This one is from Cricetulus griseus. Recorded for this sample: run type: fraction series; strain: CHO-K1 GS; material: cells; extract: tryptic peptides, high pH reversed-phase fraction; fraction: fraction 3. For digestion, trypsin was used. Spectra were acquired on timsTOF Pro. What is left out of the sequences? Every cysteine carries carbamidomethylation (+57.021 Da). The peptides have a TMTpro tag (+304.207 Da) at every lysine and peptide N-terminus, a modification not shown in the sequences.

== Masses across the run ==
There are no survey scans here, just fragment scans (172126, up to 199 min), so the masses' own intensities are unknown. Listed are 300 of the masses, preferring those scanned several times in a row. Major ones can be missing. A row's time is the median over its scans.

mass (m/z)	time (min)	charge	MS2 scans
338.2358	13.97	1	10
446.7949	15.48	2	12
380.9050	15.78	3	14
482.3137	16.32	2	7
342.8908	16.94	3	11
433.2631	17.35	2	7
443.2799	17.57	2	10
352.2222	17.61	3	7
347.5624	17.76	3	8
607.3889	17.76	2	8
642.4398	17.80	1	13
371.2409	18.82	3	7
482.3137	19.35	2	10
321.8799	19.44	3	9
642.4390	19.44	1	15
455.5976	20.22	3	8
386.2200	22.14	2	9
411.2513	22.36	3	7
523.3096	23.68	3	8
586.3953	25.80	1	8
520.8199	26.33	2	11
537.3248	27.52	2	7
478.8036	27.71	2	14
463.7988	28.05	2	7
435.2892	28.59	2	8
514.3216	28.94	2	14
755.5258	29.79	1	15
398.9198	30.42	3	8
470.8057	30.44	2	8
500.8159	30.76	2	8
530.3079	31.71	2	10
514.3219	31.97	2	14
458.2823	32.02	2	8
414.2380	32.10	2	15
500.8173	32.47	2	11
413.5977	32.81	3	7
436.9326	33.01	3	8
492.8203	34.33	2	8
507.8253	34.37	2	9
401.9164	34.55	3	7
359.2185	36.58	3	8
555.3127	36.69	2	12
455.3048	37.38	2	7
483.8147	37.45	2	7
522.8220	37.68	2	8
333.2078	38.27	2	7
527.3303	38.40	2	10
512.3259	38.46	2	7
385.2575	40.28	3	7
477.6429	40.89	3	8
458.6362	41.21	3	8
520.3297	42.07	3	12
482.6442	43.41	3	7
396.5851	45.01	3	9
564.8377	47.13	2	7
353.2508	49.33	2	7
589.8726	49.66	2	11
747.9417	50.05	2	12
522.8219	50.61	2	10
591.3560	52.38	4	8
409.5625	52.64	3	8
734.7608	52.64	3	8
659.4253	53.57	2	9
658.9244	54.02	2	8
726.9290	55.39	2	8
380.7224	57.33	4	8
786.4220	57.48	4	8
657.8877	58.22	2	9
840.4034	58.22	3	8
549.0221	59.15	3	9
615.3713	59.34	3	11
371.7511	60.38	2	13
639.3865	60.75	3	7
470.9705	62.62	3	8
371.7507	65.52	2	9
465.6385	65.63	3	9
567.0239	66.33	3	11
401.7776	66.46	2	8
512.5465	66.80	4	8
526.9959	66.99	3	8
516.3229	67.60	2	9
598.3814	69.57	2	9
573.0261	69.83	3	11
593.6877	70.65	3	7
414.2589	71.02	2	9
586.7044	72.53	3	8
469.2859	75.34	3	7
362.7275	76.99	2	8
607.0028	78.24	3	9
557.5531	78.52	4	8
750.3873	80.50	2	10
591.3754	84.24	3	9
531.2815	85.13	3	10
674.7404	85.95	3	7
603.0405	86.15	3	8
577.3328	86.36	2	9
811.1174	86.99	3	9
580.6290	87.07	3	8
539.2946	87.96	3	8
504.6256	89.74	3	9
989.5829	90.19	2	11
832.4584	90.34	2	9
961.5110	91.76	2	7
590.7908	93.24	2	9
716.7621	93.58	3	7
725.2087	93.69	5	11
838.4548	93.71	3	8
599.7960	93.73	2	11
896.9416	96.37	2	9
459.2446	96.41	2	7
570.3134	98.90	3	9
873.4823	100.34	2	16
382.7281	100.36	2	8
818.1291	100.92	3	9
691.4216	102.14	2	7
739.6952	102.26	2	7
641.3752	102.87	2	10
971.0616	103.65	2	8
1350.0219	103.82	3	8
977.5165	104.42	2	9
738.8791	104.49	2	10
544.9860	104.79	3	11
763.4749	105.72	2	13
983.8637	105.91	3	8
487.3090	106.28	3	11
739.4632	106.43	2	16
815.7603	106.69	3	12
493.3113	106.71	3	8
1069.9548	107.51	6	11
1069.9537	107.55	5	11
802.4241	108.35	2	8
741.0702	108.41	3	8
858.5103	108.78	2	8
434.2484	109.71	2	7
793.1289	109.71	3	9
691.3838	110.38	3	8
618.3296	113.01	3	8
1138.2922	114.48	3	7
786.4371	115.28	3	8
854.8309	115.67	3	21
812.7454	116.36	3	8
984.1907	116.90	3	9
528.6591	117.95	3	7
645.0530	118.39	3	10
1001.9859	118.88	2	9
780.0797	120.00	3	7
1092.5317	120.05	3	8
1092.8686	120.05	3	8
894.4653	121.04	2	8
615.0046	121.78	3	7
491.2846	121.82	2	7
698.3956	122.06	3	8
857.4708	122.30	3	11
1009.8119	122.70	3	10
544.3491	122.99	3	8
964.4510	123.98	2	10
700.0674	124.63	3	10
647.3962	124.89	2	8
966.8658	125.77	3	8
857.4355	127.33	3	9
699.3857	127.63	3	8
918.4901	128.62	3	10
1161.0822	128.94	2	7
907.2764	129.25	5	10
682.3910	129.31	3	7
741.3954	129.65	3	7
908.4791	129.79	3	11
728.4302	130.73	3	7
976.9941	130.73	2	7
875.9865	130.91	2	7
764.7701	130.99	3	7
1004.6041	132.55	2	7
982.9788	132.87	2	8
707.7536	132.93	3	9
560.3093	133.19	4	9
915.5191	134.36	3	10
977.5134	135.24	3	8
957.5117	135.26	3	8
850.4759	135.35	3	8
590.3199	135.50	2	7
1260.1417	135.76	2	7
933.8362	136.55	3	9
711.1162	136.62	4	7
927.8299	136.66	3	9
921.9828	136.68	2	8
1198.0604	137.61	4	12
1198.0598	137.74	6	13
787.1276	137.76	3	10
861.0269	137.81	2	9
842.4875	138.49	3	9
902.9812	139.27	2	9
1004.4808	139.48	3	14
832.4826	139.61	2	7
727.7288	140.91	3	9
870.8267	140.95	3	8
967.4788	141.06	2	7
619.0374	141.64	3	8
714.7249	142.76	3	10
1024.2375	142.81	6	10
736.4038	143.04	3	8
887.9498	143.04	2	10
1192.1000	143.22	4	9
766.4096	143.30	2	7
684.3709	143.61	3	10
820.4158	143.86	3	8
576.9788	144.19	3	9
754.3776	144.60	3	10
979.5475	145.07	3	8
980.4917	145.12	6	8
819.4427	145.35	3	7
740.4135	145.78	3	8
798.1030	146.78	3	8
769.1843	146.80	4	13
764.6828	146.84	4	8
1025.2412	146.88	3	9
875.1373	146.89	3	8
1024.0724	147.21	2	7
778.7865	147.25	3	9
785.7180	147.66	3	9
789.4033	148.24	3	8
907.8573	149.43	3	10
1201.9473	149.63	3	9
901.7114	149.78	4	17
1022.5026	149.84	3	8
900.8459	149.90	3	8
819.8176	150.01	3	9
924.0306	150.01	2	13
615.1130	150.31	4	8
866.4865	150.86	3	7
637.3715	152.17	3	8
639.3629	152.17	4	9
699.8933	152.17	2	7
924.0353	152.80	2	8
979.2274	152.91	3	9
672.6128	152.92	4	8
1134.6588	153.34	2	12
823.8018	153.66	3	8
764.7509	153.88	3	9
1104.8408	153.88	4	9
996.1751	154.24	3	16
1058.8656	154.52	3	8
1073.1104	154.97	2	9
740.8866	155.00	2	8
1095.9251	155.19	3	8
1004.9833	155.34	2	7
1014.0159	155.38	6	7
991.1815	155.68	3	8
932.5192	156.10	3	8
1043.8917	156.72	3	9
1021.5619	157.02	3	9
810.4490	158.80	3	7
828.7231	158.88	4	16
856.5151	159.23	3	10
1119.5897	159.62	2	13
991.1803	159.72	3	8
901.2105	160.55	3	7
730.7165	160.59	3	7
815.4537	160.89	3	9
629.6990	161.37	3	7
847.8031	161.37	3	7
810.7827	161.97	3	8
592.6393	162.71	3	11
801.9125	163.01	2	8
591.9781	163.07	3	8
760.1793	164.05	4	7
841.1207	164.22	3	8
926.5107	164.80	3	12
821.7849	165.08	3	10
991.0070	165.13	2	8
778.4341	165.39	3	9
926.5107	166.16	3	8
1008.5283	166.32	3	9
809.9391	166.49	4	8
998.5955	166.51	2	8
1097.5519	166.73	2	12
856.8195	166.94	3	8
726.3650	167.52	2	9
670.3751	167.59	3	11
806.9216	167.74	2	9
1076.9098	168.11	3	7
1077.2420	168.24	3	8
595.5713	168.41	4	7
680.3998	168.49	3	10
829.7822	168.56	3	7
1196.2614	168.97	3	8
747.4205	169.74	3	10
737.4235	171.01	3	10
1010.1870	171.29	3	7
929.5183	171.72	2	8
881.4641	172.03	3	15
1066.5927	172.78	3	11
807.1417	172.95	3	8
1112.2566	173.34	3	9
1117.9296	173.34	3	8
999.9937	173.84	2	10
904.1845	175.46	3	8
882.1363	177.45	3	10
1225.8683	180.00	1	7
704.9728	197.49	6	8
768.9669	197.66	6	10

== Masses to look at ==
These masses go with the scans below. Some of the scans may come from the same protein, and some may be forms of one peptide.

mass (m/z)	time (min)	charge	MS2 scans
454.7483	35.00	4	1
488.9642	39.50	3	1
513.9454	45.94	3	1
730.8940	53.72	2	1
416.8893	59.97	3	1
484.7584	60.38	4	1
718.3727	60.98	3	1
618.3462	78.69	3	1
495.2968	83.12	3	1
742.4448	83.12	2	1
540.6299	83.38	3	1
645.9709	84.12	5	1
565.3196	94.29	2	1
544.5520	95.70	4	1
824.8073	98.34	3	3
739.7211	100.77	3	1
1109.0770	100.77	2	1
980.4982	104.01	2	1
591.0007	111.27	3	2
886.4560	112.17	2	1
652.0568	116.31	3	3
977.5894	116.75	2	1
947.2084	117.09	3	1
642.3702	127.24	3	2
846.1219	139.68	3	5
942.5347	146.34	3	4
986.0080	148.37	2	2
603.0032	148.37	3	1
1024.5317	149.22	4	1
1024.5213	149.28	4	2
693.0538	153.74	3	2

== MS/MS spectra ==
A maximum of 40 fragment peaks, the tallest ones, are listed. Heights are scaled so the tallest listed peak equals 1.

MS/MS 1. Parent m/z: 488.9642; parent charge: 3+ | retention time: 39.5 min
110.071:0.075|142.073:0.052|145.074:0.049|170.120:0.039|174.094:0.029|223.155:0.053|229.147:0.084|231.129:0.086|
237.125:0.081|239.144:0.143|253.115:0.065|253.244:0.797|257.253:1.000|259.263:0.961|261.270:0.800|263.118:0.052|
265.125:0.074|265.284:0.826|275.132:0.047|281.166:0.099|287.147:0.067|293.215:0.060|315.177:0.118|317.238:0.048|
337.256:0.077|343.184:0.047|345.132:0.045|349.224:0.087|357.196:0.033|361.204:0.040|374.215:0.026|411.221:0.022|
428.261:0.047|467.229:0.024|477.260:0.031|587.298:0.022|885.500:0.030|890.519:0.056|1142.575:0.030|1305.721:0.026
Proposed sequence: DGKQPVGR
Probability: 0.90
Other candidates: -
Ion assignments: 428.26 = y4, 477.26 = b2

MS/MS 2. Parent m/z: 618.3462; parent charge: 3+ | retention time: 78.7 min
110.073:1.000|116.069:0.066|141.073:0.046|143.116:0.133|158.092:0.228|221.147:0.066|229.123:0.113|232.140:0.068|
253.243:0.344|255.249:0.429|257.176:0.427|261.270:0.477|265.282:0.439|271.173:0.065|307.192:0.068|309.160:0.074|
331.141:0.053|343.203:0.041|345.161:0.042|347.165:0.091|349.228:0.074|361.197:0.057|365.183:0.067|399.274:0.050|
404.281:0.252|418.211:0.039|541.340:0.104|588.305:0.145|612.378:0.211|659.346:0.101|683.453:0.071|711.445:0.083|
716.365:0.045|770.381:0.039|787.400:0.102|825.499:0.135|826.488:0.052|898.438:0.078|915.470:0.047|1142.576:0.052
Proposed sequence: VHAVNLQQAGLADGR
Probability: 0.99
Other candidates: -
Ion assignments: 110.07 = imm. H, 158.09 = y1-NH3, 232.14 = y2, 271.17 = b2^2, 347.17 = y3, 404.28 = b1, 418.21 = y4, 541.34 = b2, 588.31 = y6, 612.38 = b3, 659.35 = y7, 683.45 = a4, 711.45 = b4, 716.37 = y14-H2O^2, 770.38 = y8-NH3, 787.40 = y8, 825.50 = b5, 898.44 = y9-NH3, 915.47 = y9, 1142.58 = y11

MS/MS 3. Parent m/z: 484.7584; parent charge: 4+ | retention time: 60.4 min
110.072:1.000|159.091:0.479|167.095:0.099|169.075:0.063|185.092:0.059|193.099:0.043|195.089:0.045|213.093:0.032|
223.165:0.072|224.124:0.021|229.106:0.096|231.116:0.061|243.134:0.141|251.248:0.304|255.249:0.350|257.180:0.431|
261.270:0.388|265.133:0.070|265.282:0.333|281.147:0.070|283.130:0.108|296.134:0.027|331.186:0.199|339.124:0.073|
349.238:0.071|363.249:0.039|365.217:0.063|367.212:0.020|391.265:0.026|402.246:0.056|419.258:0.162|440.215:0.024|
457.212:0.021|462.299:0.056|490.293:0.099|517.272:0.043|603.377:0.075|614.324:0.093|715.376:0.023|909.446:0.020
Proposed sequence: NALWHTGHTPDQVR
Probability: 0.99
Other candidates: -
Ion assignments: 110.07 = imm. H, 159.09 = imm. W, 296.13 = int(HTG), 391.27 = a1, 402.25 = y3, 419.26 = b1, 440.22 = int(PDQV), 462.30 = a2, 490.29 = b2, 517.27 = y4, 603.38 = b3, 614.32 = y5, 715.38 = y6, 909.45 = y8

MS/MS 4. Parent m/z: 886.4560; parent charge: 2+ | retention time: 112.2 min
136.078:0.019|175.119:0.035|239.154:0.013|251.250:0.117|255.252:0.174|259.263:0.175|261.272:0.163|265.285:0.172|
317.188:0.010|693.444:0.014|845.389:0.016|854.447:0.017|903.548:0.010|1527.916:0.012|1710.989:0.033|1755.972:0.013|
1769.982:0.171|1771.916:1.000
Proposed sequence: QLFAYPGCDAGIR
Probability: 0.60
Other candidates: -
Ion assignments: 136.08 = imm. Y, 175.12 = y1, 845.39 = y8, 1771.92 = p

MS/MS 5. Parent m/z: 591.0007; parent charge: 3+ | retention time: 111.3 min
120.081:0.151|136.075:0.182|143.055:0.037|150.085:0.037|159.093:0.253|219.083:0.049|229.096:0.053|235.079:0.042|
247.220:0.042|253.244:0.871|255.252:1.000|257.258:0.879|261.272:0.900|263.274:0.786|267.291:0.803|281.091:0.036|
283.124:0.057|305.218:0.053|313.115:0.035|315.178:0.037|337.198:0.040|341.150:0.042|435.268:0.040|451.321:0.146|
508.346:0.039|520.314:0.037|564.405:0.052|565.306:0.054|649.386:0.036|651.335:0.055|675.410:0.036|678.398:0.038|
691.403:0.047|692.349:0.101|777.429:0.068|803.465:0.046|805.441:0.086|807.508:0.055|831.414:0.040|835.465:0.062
Proposed sequence: DNTGILECIK
Probability: 0.90
Other candidates: -
Ion assignments: 451.32 = y1, 564.41 = y2, 692.35 = b4, 805.44 = b5, 835.47 = y4-H2O

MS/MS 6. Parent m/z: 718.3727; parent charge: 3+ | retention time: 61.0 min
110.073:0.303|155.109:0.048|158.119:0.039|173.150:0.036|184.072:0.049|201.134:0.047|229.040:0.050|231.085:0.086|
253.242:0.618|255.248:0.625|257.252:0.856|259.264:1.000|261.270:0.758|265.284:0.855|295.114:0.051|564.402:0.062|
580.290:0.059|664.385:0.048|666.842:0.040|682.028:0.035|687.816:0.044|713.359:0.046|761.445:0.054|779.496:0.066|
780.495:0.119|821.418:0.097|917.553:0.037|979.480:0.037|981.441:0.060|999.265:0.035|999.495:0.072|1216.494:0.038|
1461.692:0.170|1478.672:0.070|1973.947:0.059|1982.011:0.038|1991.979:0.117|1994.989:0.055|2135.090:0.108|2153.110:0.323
Proposed sequence: NCLECQQHSQLK
Probability: 0.90
Other candidates: -
Ion assignments: 110.07 = imm. H, 564.40 = y2, 664.39 = a3, 666.84 = y8^2, 687.82 = b8^2, 779.50 = y4, 821.42 = b4, 981.44 = b5, 2153.11 = p

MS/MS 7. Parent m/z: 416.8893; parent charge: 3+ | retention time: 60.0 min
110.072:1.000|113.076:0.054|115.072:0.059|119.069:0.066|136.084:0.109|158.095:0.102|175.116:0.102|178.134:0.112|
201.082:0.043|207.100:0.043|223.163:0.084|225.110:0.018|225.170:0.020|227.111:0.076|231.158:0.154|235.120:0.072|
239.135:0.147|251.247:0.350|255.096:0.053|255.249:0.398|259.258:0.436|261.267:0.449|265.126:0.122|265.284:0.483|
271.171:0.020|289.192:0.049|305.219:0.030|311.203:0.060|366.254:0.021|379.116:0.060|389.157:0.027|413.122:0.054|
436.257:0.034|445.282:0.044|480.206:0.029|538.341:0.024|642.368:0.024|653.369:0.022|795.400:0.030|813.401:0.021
Proposed sequence: MCDHLIR
Probability: 0.95
Other candidates: -
Ion assignments: 110.07 = imm. H, 158.10 = y1-NH3, 175.12 = y1, 271.17 = y2-NH3, 413.12 = int(CDH), 436.26 = b1, 538.34 = y4, 653.37 = y5, 795.40 = y6-H2O, 813.40 = y6

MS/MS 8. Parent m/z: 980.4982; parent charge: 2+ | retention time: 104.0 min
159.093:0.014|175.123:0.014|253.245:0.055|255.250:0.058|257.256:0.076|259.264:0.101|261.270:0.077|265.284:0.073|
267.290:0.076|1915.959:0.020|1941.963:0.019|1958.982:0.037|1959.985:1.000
Proposed sequence: QTEQTYWQATPFR
Probability: 0.60
Other candidates: -
Ion assignments: 159.09 = imm. W, 1959.99 = p

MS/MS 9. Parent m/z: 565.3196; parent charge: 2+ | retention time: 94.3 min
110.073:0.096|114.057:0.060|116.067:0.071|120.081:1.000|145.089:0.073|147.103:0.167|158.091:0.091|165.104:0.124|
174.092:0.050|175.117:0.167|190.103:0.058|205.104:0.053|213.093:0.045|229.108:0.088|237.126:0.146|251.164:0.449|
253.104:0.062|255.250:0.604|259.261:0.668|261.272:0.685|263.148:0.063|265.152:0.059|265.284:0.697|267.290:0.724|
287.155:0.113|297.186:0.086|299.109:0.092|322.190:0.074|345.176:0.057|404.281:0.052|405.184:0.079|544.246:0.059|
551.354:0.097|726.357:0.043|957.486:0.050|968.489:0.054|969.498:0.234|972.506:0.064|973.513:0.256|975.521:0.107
Proposed sequence: unknown

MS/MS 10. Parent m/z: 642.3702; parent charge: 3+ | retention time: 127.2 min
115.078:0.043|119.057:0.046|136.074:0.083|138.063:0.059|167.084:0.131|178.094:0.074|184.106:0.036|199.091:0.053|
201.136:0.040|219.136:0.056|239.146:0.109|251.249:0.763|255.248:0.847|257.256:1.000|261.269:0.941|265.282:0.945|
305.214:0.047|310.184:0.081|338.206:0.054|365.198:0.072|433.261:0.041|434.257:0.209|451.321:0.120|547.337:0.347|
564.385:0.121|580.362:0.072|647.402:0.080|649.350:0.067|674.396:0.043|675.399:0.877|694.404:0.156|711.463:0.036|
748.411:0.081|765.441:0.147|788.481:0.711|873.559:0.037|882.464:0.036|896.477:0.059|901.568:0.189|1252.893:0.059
Proposed sequence: EIQLLQMANEK
Probability: 0.99
Other candidates: -
Ion assignments: 305.21 = tag ion, 434.26 = b1, 451.32 = y1, 547.34 = b2, 580.36 = y2, 647.40 = a3, 675.40 = b3, 694.40 = y3, 748.41 = y4-NH3, 765.44 = y4, 788.48 = b4, 896.48 = y5, 901.57 = b5

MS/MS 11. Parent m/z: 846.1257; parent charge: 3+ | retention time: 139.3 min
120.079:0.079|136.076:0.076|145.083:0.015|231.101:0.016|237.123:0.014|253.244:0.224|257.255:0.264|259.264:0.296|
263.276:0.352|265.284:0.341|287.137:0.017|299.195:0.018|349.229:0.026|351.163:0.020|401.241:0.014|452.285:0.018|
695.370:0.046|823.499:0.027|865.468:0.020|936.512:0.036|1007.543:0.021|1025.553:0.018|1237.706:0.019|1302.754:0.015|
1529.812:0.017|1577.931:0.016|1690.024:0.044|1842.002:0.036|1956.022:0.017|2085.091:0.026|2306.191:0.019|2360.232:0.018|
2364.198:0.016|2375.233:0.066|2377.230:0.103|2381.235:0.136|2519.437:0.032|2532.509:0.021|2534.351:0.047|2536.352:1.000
Proposed sequence: FQDLGAAYEVLSDSEKR
Probability: 0.90
Other candidates: -
Ion assignments: 120.08 = imm. F, 136.08 = imm. Y, 452.29 = b1, 695.37 = b3, 823.50 = y4, 865.47 = b5, 936.51 = b6, 1007.54 = b7, 1025.55 = y6, 1237.71 = y8, 1529.81 = y10, 1842.00 = y14, 2085.09 = y16, 2536.35 = p

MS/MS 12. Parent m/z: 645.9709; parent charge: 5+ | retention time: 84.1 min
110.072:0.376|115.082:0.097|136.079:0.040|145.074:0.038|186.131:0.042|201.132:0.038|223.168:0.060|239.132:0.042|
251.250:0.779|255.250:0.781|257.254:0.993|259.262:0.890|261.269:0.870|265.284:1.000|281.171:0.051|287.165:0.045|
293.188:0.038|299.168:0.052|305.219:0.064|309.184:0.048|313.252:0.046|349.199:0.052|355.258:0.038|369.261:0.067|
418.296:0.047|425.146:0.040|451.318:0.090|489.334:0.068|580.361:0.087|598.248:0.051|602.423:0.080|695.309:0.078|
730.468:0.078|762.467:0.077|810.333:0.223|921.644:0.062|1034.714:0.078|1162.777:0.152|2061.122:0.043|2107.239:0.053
Proposed sequence: KLALQLHPDRNPDDPQAQEK
Probability: 0.90
Other candidates: -
Ion assignments: 110.07 = imm. H, 369.26 = b1^2, 451.32 = y1, 580.36 = y2, 921.64 = b3, 1034.71 = b4, 1162.78 = b5, 2107.24 = b13

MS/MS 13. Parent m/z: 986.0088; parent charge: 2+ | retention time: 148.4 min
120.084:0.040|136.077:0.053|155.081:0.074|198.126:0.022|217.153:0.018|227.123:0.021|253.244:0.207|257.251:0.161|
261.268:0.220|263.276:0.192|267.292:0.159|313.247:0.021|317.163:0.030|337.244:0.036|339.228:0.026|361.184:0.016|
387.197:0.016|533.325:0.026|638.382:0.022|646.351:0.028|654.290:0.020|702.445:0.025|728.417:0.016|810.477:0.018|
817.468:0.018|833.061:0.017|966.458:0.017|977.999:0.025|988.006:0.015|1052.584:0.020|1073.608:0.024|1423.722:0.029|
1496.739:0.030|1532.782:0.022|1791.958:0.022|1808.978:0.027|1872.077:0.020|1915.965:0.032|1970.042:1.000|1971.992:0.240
Proposed sequence: unidentified

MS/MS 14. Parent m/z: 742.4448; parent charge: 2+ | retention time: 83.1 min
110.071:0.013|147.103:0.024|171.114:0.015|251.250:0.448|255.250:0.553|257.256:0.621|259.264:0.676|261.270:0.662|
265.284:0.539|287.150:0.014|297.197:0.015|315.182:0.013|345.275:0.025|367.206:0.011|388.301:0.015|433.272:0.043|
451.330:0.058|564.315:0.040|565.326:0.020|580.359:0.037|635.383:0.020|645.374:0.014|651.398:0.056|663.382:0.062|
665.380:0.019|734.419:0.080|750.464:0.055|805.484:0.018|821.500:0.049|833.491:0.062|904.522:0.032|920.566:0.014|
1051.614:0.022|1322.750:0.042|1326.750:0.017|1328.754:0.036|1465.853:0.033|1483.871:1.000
Proposed sequence: QMVAVAEK
Probability: 0.90
Other candidates: -
Ion assignments: 433.27 = b1, 564.32 = b2, 580.36 = y2, 635.38 = a3, 645.37 = b3-H2O, 651.40 = y3, 663.38 = b3, 734.42 = b4, 750.46 = y4, 821.50 = y5, 833.49 = b5, 904.52 = b6, 920.57 = y6, 1051.61 = y7, 1483.87 = p

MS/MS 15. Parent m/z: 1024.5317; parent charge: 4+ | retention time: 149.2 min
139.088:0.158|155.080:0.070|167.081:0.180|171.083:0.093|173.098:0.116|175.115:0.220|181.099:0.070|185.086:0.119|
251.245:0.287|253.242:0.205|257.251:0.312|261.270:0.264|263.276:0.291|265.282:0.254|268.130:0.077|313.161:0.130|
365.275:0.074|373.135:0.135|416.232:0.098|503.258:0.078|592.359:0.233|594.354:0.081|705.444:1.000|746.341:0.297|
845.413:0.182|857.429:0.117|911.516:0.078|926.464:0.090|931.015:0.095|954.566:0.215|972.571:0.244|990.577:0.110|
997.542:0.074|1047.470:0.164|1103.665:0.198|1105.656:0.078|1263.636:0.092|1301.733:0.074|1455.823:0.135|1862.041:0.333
Proposed sequence: STVLPSTLPTTATTNAVSVVSSVDSTQVSDVGGESPGSR
Probability: 0.60
Other candidates: -
Ion assignments: 416.23 = y4, 503.26 = y5, 592.36 = b3, 705.44 = b4, 746.34 = y8, 845.41 = y9, 972.57 = b7-H2O, 990.58 = b7, 1047.47 = y11, 1103.67 = b8, 1455.82 = b12-H2O

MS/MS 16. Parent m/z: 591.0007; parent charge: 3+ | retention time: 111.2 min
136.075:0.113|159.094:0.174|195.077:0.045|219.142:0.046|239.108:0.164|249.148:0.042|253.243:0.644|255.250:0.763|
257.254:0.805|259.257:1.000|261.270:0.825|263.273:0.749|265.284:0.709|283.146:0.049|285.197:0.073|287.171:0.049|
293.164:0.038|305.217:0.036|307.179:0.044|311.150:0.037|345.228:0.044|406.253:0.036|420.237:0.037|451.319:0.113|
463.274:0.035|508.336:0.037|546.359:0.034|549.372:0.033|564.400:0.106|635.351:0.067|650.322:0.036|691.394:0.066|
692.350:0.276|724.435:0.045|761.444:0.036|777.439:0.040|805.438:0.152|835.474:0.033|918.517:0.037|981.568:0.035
The same precursor as scan 5 and at about the same time. Shared peaks include that scan's b4, b5, y1 and y2.
Proposed sequence: DNTGILECIK
Probability: 0.90
Other candidates: -
Ion assignments: 420.24 = b1, 451.32 = y1, 564.40 = y2, 692.35 = b4, 724.44 = y3, 777.44 = a5, 805.44 = b5, 835.47 = y4-H2O, 918.52 = b6

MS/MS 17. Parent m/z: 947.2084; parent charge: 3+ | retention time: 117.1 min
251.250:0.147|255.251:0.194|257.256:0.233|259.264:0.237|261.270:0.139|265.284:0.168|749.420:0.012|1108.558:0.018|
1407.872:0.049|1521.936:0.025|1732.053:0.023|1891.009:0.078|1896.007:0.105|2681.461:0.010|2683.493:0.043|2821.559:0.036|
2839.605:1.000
Proposed sequence: MEIATEEPLNPIKQDAK
Probability: 0.90
Other candidates: -
Ion assignments: 749.42 = b4, 1108.56 = b7, 1407.87 = y7, 1521.94 = y8, 1732.05 = y10, 2839.61 = p

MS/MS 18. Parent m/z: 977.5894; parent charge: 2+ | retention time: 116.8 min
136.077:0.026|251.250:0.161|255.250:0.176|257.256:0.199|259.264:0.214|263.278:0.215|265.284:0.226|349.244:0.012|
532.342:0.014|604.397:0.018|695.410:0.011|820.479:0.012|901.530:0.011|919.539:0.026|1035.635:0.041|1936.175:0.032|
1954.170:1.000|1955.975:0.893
Proposed sequence: SLVESVPTSSVIK
Probability: 0.90
Other candidates: -
Ion assignments: 604.40 = b3, 820.48 = b5, 901.53 = b6-H2O, 919.54 = b6, 1035.64 = y7, 1954.17 = p

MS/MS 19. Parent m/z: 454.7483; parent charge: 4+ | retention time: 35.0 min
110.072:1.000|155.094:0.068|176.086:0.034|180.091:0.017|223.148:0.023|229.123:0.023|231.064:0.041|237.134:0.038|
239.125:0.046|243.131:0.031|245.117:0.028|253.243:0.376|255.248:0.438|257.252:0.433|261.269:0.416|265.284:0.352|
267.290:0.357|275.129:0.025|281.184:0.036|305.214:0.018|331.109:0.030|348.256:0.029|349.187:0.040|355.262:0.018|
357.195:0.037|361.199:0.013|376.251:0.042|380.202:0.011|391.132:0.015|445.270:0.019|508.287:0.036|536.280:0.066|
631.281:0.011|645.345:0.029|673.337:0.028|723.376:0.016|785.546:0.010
Proposed sequence: ACHQLHQEGK
Probability: 0.90
Other candidates: -
Ion assignments: 110.07 = imm. H, 305.21 = tag ion, 348.26 = a1, 376.25 = b1, 508.29 = y6^2, 536.28 = b2, 645.35 = a3, 673.34 = b3

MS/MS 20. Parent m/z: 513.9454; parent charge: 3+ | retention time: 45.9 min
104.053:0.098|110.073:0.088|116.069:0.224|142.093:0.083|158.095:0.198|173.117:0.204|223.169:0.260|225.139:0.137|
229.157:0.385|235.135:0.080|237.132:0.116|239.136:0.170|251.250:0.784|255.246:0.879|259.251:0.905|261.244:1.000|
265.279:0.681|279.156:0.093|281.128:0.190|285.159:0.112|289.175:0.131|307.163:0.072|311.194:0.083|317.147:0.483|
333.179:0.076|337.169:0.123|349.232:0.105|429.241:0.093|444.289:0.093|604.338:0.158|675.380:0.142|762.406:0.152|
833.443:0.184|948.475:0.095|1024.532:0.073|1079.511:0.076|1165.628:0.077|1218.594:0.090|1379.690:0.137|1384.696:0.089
Proposed sequence: RMDASASAATVR
Probability: 0.90
Other candidates: -
Ion assignments: 104.05 = imm. M, 429.24 = y4-NH3, 604.34 = y6, 675.38 = y7, 762.41 = y8, 833.44 = y9, 948.48 = y10, 1079.51 = y11

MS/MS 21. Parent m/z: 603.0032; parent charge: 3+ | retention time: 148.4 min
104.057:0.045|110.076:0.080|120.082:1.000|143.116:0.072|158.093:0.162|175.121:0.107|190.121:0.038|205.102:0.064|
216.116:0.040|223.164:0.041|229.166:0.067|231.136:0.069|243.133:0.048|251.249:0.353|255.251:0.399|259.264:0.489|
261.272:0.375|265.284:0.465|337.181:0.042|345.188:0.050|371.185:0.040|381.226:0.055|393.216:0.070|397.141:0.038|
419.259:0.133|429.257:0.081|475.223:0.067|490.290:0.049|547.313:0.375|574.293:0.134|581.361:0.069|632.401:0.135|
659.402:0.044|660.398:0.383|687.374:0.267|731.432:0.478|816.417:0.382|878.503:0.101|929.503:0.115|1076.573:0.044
Proposed sequence: NAGLAFIELVNEGR
Probability: 0.99
Other candidates: -
Ion assignments: 120.08 = imm. F, 158.09 = y1-NH3, 175.12 = y1, 243.13 = int(IE), 419.26 = b1, 475.22 = y4, 490.29 = b2, 547.31 = b3, 574.29 = y5, 632.40 = a4, 660.40 = b4, 687.37 = y6, 731.43 = b5, 816.42 = y7, 878.50 = b6, 929.50 = y8, 1076.57 = y9

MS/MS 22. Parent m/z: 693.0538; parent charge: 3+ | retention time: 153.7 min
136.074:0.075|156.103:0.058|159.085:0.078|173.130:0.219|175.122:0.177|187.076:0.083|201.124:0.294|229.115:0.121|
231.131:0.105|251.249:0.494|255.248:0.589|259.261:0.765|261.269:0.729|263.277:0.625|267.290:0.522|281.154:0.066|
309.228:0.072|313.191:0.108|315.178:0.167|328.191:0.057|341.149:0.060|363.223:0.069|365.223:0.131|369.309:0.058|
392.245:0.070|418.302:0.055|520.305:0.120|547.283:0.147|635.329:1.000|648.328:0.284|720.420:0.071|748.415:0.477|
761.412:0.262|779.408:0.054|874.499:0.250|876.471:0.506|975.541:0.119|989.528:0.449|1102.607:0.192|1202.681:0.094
Proposed sequence: SQDLQVIDLLTVGESR
Probability: 0.99
Other candidates: -
Ion assignments: 173.13 = int(TV-CO), 175.12 = y1, 201.12 = int(TV), 392.25 = b1, 520.31 = b2, 547.28 = y5, 635.33 = b3, 648.33 = y6, 720.42 = a4, 748.42 = b4, 761.41 = y7, 874.50 = y8, 876.47 = b5, 975.54 = b6, 989.53 = y9, 1102.61 = y10

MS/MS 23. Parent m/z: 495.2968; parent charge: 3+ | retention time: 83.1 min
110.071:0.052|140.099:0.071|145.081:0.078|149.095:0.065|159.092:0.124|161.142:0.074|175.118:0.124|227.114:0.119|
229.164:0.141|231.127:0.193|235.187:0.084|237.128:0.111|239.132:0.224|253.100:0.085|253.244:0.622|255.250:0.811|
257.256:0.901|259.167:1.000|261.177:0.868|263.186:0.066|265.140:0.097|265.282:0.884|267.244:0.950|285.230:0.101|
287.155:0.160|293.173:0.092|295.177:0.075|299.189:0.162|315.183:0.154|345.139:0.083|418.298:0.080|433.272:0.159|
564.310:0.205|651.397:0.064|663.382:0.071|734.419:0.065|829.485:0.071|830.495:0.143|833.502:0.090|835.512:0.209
Same neutral mass as scan 14, in a different charge state and at about the same time. Recurring here: that scan's b1, b2, b3, b4 and y3.
Proposed sequence: QMVAVAEK
Probability: 0.90
Other candidates: -
Ion assignments: 433.27 = b1, 564.31 = b2, 651.40 = y3, 663.38 = b3, 734.42 = b4

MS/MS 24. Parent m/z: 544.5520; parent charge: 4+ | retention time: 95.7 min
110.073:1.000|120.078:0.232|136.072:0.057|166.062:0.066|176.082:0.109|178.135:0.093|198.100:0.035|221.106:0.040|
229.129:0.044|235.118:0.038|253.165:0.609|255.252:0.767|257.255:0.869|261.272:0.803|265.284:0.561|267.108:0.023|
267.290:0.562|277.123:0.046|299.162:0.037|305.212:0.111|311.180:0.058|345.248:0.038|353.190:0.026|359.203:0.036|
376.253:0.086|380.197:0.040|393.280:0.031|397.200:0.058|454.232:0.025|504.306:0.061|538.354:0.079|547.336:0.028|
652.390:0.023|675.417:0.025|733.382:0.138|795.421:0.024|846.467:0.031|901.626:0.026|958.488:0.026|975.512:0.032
Proposed sequence: AQNDIEHLFQHSK
Probability: 0.99
Other candidates: -
Ion assignments: 110.07 = imm. H, 376.25 = b1, 380.20 = int(IEH), 538.35 = y2, 675.42 = y3, 733.38 = b4, 846.47 = b5, 958.49 = b6-NH3, 975.51 = b6

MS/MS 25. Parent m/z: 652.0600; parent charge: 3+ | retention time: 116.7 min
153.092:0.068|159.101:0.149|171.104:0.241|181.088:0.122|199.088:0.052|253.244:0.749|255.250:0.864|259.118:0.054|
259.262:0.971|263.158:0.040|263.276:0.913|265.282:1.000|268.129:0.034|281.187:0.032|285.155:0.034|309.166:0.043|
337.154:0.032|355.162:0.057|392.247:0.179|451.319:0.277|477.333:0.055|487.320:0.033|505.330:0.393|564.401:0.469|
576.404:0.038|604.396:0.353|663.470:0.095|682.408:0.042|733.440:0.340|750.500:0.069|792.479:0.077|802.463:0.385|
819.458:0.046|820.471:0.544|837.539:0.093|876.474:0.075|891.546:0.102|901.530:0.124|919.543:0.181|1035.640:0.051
Same neutral mass as scan 18, in a different charge state and at about the same time. Recurring here: that scan's b3, b5, b6 and y7.
Proposed sequence: SLVESVPTSSVIK
Probability: 0.99
Other candidates: -
Ion assignments: 392.25 = b1, 451.32 = y1, 477.33 = a2, 487.32 = b2-H2O, 505.33 = b2, 564.40 = y2, 576.40 = a3, 604.40 = b3, 663.47 = y3, 733.44 = b4, 750.50 = y4, 792.48 = a5, 802.46 = b5-H2O, 820.47 = b5, 837.54 = y5, 891.55 = a6, 901.53 = b6-H2O, 919.54 = b6, 1035.64 = y7

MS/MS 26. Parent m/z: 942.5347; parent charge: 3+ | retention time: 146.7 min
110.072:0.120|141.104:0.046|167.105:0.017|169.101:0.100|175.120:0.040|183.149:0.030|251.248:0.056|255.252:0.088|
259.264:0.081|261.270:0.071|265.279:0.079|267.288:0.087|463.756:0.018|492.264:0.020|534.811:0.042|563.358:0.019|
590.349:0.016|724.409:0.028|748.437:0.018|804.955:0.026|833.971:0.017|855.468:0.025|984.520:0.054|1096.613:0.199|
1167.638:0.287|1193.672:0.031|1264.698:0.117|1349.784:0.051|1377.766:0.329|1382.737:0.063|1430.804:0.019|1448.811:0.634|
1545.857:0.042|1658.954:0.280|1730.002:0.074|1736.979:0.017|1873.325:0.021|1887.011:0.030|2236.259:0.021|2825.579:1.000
Proposed sequence: LGDQHAGLPALAPIPPAEVSGLEIR
Probability: 0.99
Other candidates: -
Ion assignments: 110.07 = imm. H, 175.12 = y1, 463.76 = b6^2, 492.26 = b7^2, 563.36 = int(PALAPI), 590.35 = b3, 855.47 = b5, 1096.61 = b8, 1167.64 = y11, 1193.67 = b9, 1264.70 = b10, 1349.78 = a11, 1377.77 = b11, 1430.80 = b12-H2O, 1448.81 = b12, 1545.86 = b13, 1658.95 = b14, 1730.00 = y17, 2236.26 = y22, 2825.58 = p

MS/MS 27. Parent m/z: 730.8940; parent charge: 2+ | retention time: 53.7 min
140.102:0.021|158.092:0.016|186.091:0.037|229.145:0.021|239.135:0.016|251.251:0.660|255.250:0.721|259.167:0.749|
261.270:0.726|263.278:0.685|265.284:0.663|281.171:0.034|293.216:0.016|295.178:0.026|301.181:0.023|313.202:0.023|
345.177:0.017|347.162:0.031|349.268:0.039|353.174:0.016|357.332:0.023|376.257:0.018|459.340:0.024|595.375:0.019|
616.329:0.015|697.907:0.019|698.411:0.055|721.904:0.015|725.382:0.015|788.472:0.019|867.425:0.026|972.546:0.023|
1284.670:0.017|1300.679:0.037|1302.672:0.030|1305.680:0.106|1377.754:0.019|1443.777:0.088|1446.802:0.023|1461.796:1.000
Proposed sequence: VTCANCK
Probability: 0.60
Other candidates: -
Ion assignments: 721.90 = p-H2O^2, 725.38 = y3

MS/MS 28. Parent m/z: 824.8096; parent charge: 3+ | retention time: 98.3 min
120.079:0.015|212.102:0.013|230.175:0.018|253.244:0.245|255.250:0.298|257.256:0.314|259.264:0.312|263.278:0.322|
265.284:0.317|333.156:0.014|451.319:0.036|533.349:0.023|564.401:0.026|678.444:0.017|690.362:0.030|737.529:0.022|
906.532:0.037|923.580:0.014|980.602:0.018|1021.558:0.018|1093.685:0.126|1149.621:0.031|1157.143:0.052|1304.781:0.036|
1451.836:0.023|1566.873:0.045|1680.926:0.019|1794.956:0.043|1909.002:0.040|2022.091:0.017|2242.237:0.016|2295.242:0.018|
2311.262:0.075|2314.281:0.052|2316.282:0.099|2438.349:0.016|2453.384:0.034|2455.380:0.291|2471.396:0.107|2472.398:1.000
Proposed sequence: KGEGLPNFDNNNIK
Probability: 0.90
Other candidates: -
Ion assignments: 120.08 = imm. F, 451.32 = y1, 564.40 = y2, 678.44 = y3, 690.36 = y9^2, 906.53 = y5, 923.58 = b3, 980.60 = b4, 1021.56 = y6, 1093.69 = b5, 1304.78 = b7, 1451.84 = b8, 1566.87 = b9, 1680.93 = b10, 1794.96 = b11, 1909.00 = b12, 2022.09 = b13, 2472.40 = p

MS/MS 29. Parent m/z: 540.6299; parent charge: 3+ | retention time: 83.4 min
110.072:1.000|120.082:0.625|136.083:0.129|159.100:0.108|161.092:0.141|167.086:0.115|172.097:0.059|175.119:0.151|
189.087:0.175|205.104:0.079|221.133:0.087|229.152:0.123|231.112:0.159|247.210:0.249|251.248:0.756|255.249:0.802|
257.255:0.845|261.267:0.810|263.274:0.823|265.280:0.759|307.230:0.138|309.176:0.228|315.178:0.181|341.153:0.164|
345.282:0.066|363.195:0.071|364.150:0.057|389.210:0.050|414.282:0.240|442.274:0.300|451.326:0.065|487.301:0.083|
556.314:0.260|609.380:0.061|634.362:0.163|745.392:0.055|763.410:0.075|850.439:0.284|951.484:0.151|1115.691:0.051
Proposed sequence: HNLTSEFLQAR
Probability: 0.99
Other candidates: -
Ion assignments: 110.07 = imm. H, 120.08 = imm. F, 175.12 = y1, 309.18 = y5-NH3^2, 364.15 = int(SEF), 414.28 = a1, 442.27 = b1, 487.30 = y4, 556.31 = b2, 634.36 = y5, 745.39 = y6-H2O, 763.41 = y6, 850.44 = y7, 951.48 = y8

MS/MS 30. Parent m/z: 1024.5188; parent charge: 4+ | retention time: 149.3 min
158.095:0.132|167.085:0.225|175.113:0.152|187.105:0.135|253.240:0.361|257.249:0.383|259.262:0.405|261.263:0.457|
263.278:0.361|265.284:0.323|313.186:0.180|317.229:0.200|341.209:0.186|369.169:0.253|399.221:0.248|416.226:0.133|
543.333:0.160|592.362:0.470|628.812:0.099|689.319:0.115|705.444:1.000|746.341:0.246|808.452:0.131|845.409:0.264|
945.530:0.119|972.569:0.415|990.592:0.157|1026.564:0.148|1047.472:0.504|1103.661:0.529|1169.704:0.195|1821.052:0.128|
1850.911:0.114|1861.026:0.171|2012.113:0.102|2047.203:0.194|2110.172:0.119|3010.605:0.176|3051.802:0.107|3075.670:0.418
Proposed sequence: STVLPSTLPTTATTNAVSVVSSVDSTQVSDVGGESPGSR
Probability: 0.90
Other candidates: -
Ion assignments: 158.10 = y1-NH3, 399.22 = int(LPST), 416.23 = y4, 592.36 = b3, 689.32 = y7, 705.44 = b4, 746.34 = y8, 845.41 = y9, 972.57 = b7-H2O, 1047.47 = y11, 1103.66 = b8, 1861.03 = b16

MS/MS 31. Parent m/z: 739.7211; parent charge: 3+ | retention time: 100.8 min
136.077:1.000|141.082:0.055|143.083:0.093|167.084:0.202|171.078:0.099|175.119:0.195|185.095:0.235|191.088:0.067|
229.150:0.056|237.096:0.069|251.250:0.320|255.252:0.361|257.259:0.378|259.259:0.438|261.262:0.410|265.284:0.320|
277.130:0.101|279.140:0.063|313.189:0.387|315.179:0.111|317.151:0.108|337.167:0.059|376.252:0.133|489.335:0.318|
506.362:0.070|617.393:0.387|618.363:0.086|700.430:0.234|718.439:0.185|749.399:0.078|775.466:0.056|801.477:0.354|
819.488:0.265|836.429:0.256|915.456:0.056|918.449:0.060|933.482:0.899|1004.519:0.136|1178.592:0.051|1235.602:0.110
Proposed sequence: ALQTTYGSSAPSMTSAALR
Probability: 0.99
Other candidates: -
Ion assignments: 136.08 = imm. Y, 143.08 = int(AA), 175.12 = y1, 376.25 = b1, 489.34 = b2, 617.39 = b3, 618.36 = y6, 700.43 = b4-H2O, 718.44 = b4, 749.40 = y7, 801.48 = b5-H2O, 819.49 = b5, 836.43 = y8, 933.48 = y9, 1004.52 = y10, 1178.59 = y12, 1235.60 = y13

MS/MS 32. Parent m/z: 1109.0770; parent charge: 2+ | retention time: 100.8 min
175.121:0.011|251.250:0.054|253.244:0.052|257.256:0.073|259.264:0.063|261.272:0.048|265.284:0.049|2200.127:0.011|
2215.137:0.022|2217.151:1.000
Proposed sequence: ALQTTYGSSAPSMTSAALR
Probability: 0.60
Other candidates: -
Ion assignments: 175.12 = y1, 2217.15 = p

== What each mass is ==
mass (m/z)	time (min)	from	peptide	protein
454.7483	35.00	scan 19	ACHQLHQEGK	Aflatoxin B1 aldehyde reductase member 2 isoform X2 (A0A8C2M8R7)
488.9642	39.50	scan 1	DGKQPVGR	Aflatoxin B1 aldehyde reductase member 2 isoform X2 (A0A8C2M8R7)
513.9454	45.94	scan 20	RMDASASAATVR	Aflatoxin B1 aldehyde reductase member 2 isoform X2 (A0A8C2M8R7)
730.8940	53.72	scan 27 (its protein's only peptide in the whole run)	VTCANCK (uncertain)	Zmym2, if the peptide is right (rests on one peptide)
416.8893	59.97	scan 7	MCDHLIR	Lrba
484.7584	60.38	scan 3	NALWHTGHTPDQVR	Thbs3
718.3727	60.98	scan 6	NCLECQQHSQLK	Lrba
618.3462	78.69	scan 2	VHAVNLQQAGLADGR	Thbs3
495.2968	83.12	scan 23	QMVAVAEK	Thbs3
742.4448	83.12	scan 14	QMVAVAEK	Thbs3
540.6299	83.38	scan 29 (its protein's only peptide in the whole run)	HNLTSEFLQAR	Chloride channel protein (A0A061II75) (rests on one peptide)
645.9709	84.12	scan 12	KLALQLHPDRNPDDPQAQEK	DnaJ homolog subfamily B member 11 (G3HYG7)
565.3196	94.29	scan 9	unlabelled	-
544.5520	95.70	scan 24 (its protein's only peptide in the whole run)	AQNDIEHLFQHSK	Myosin-15-like protein (A0A061I5I0) (rests on one peptide)
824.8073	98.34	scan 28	KGEGLPNFDNNNIK	DnaJ homolog subfamily B member 11 (G3HYG7)
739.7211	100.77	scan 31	ALQTTYGSSAPSMTSAALR	Aflatoxin B1 aldehyde reductase member 2 isoform X2 (A0A8C2M8R7)
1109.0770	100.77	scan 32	ALQTTYGSSAPSMTSAALR (uncertain)	Aflatoxin B1 aldehyde reductase member 2 isoform X2 (A0A8C2M8R7), if the peptide is right
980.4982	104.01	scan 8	QTEQTYWQATPFR (uncertain)	Thbs3, if the peptide is right
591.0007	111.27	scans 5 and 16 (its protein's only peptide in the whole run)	DNTGILECIK	Slc25a46 (rests on one peptide)
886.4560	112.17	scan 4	QLFAYPGCDAGIR (uncertain)	Lrba, if the peptide is right
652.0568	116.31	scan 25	SLVESVPTSSVIK	inorganic diphosphatase (A0A8C2M1F1)
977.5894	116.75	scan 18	SLVESVPTSSVIK	inorganic diphosphatase (A0A8C2M1F1)
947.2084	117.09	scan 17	MEIATEEPLNPIKQDAK	inorganic diphosphatase (A0A8C2M1F1)
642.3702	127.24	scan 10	EIQLLQMANEK	TBC1 domain family member 24 (A0A061I076)
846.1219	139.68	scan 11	FQDLGAAYEVLSDSEKR	DnaJ homolog subfamily B member 11 (G3HYG7)
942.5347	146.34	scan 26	LGDQHAGLPALAPIPPAEVSGLEIR	Thbs3
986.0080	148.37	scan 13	unlabelled	-
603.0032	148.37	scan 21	NAGLAFIELVNEGR	Lrba
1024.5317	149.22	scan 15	STVLPSTLPTTATTNAVSVVSSVDSTQVSDVGGESPGSR (uncertain)	Lrba, if the peptide is right
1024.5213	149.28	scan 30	STVLPSTLPTTATTNAVSVVSSVDSTQVSDVGGESPGSR	Lrba
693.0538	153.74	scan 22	SQDLQVIDLLTVGESR	Thbs3

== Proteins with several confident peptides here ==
- Scans 1, 19, 20 and 31: 4 peptides of Aflatoxin B1 aldehyde reductase member 2 isoform X2 (LOC100751755, A0A8C2M8R7). These scans cover residues 58-69, 163-172, 251-258 and 287-305 of its 367 residues. Scan 32 may belong here too.
- Scans 2, 3, 14, 22, 23 and 26: 5 peptides of Thrombospondin-3 (Thbs3, G3HC49). These scans cover residues 22-45, 107-121, 147-171 and 847-860 of its 956 residues. Scan 8 may belong here too.
- Scans 6, 7, 21 and 30: 4 peptides of Lipopolysaccharide-responsive and beige-like anchor protein (Lrba, A0A9J7F2H9). These scans cover residues 1455-1466, 1738-1776, 1874-1887 and 1939-1945 of its 2862 residues. Scans 4 and 15 may belong here too.
- Scans 11, 12 and 28: 3 peptides of DnaJ homolog subfamily B member 11 (I79_016100, G3HYG7). These scans cover residues 48-84 and 303-316 of its 359 residues.
- Scans 17, 18 and 25: 2 peptides of inorganic diphosphatase (LOC100756805, A0A8C2M1F1). These scans cover residues 101-117 and 304-316 of its 329 residues.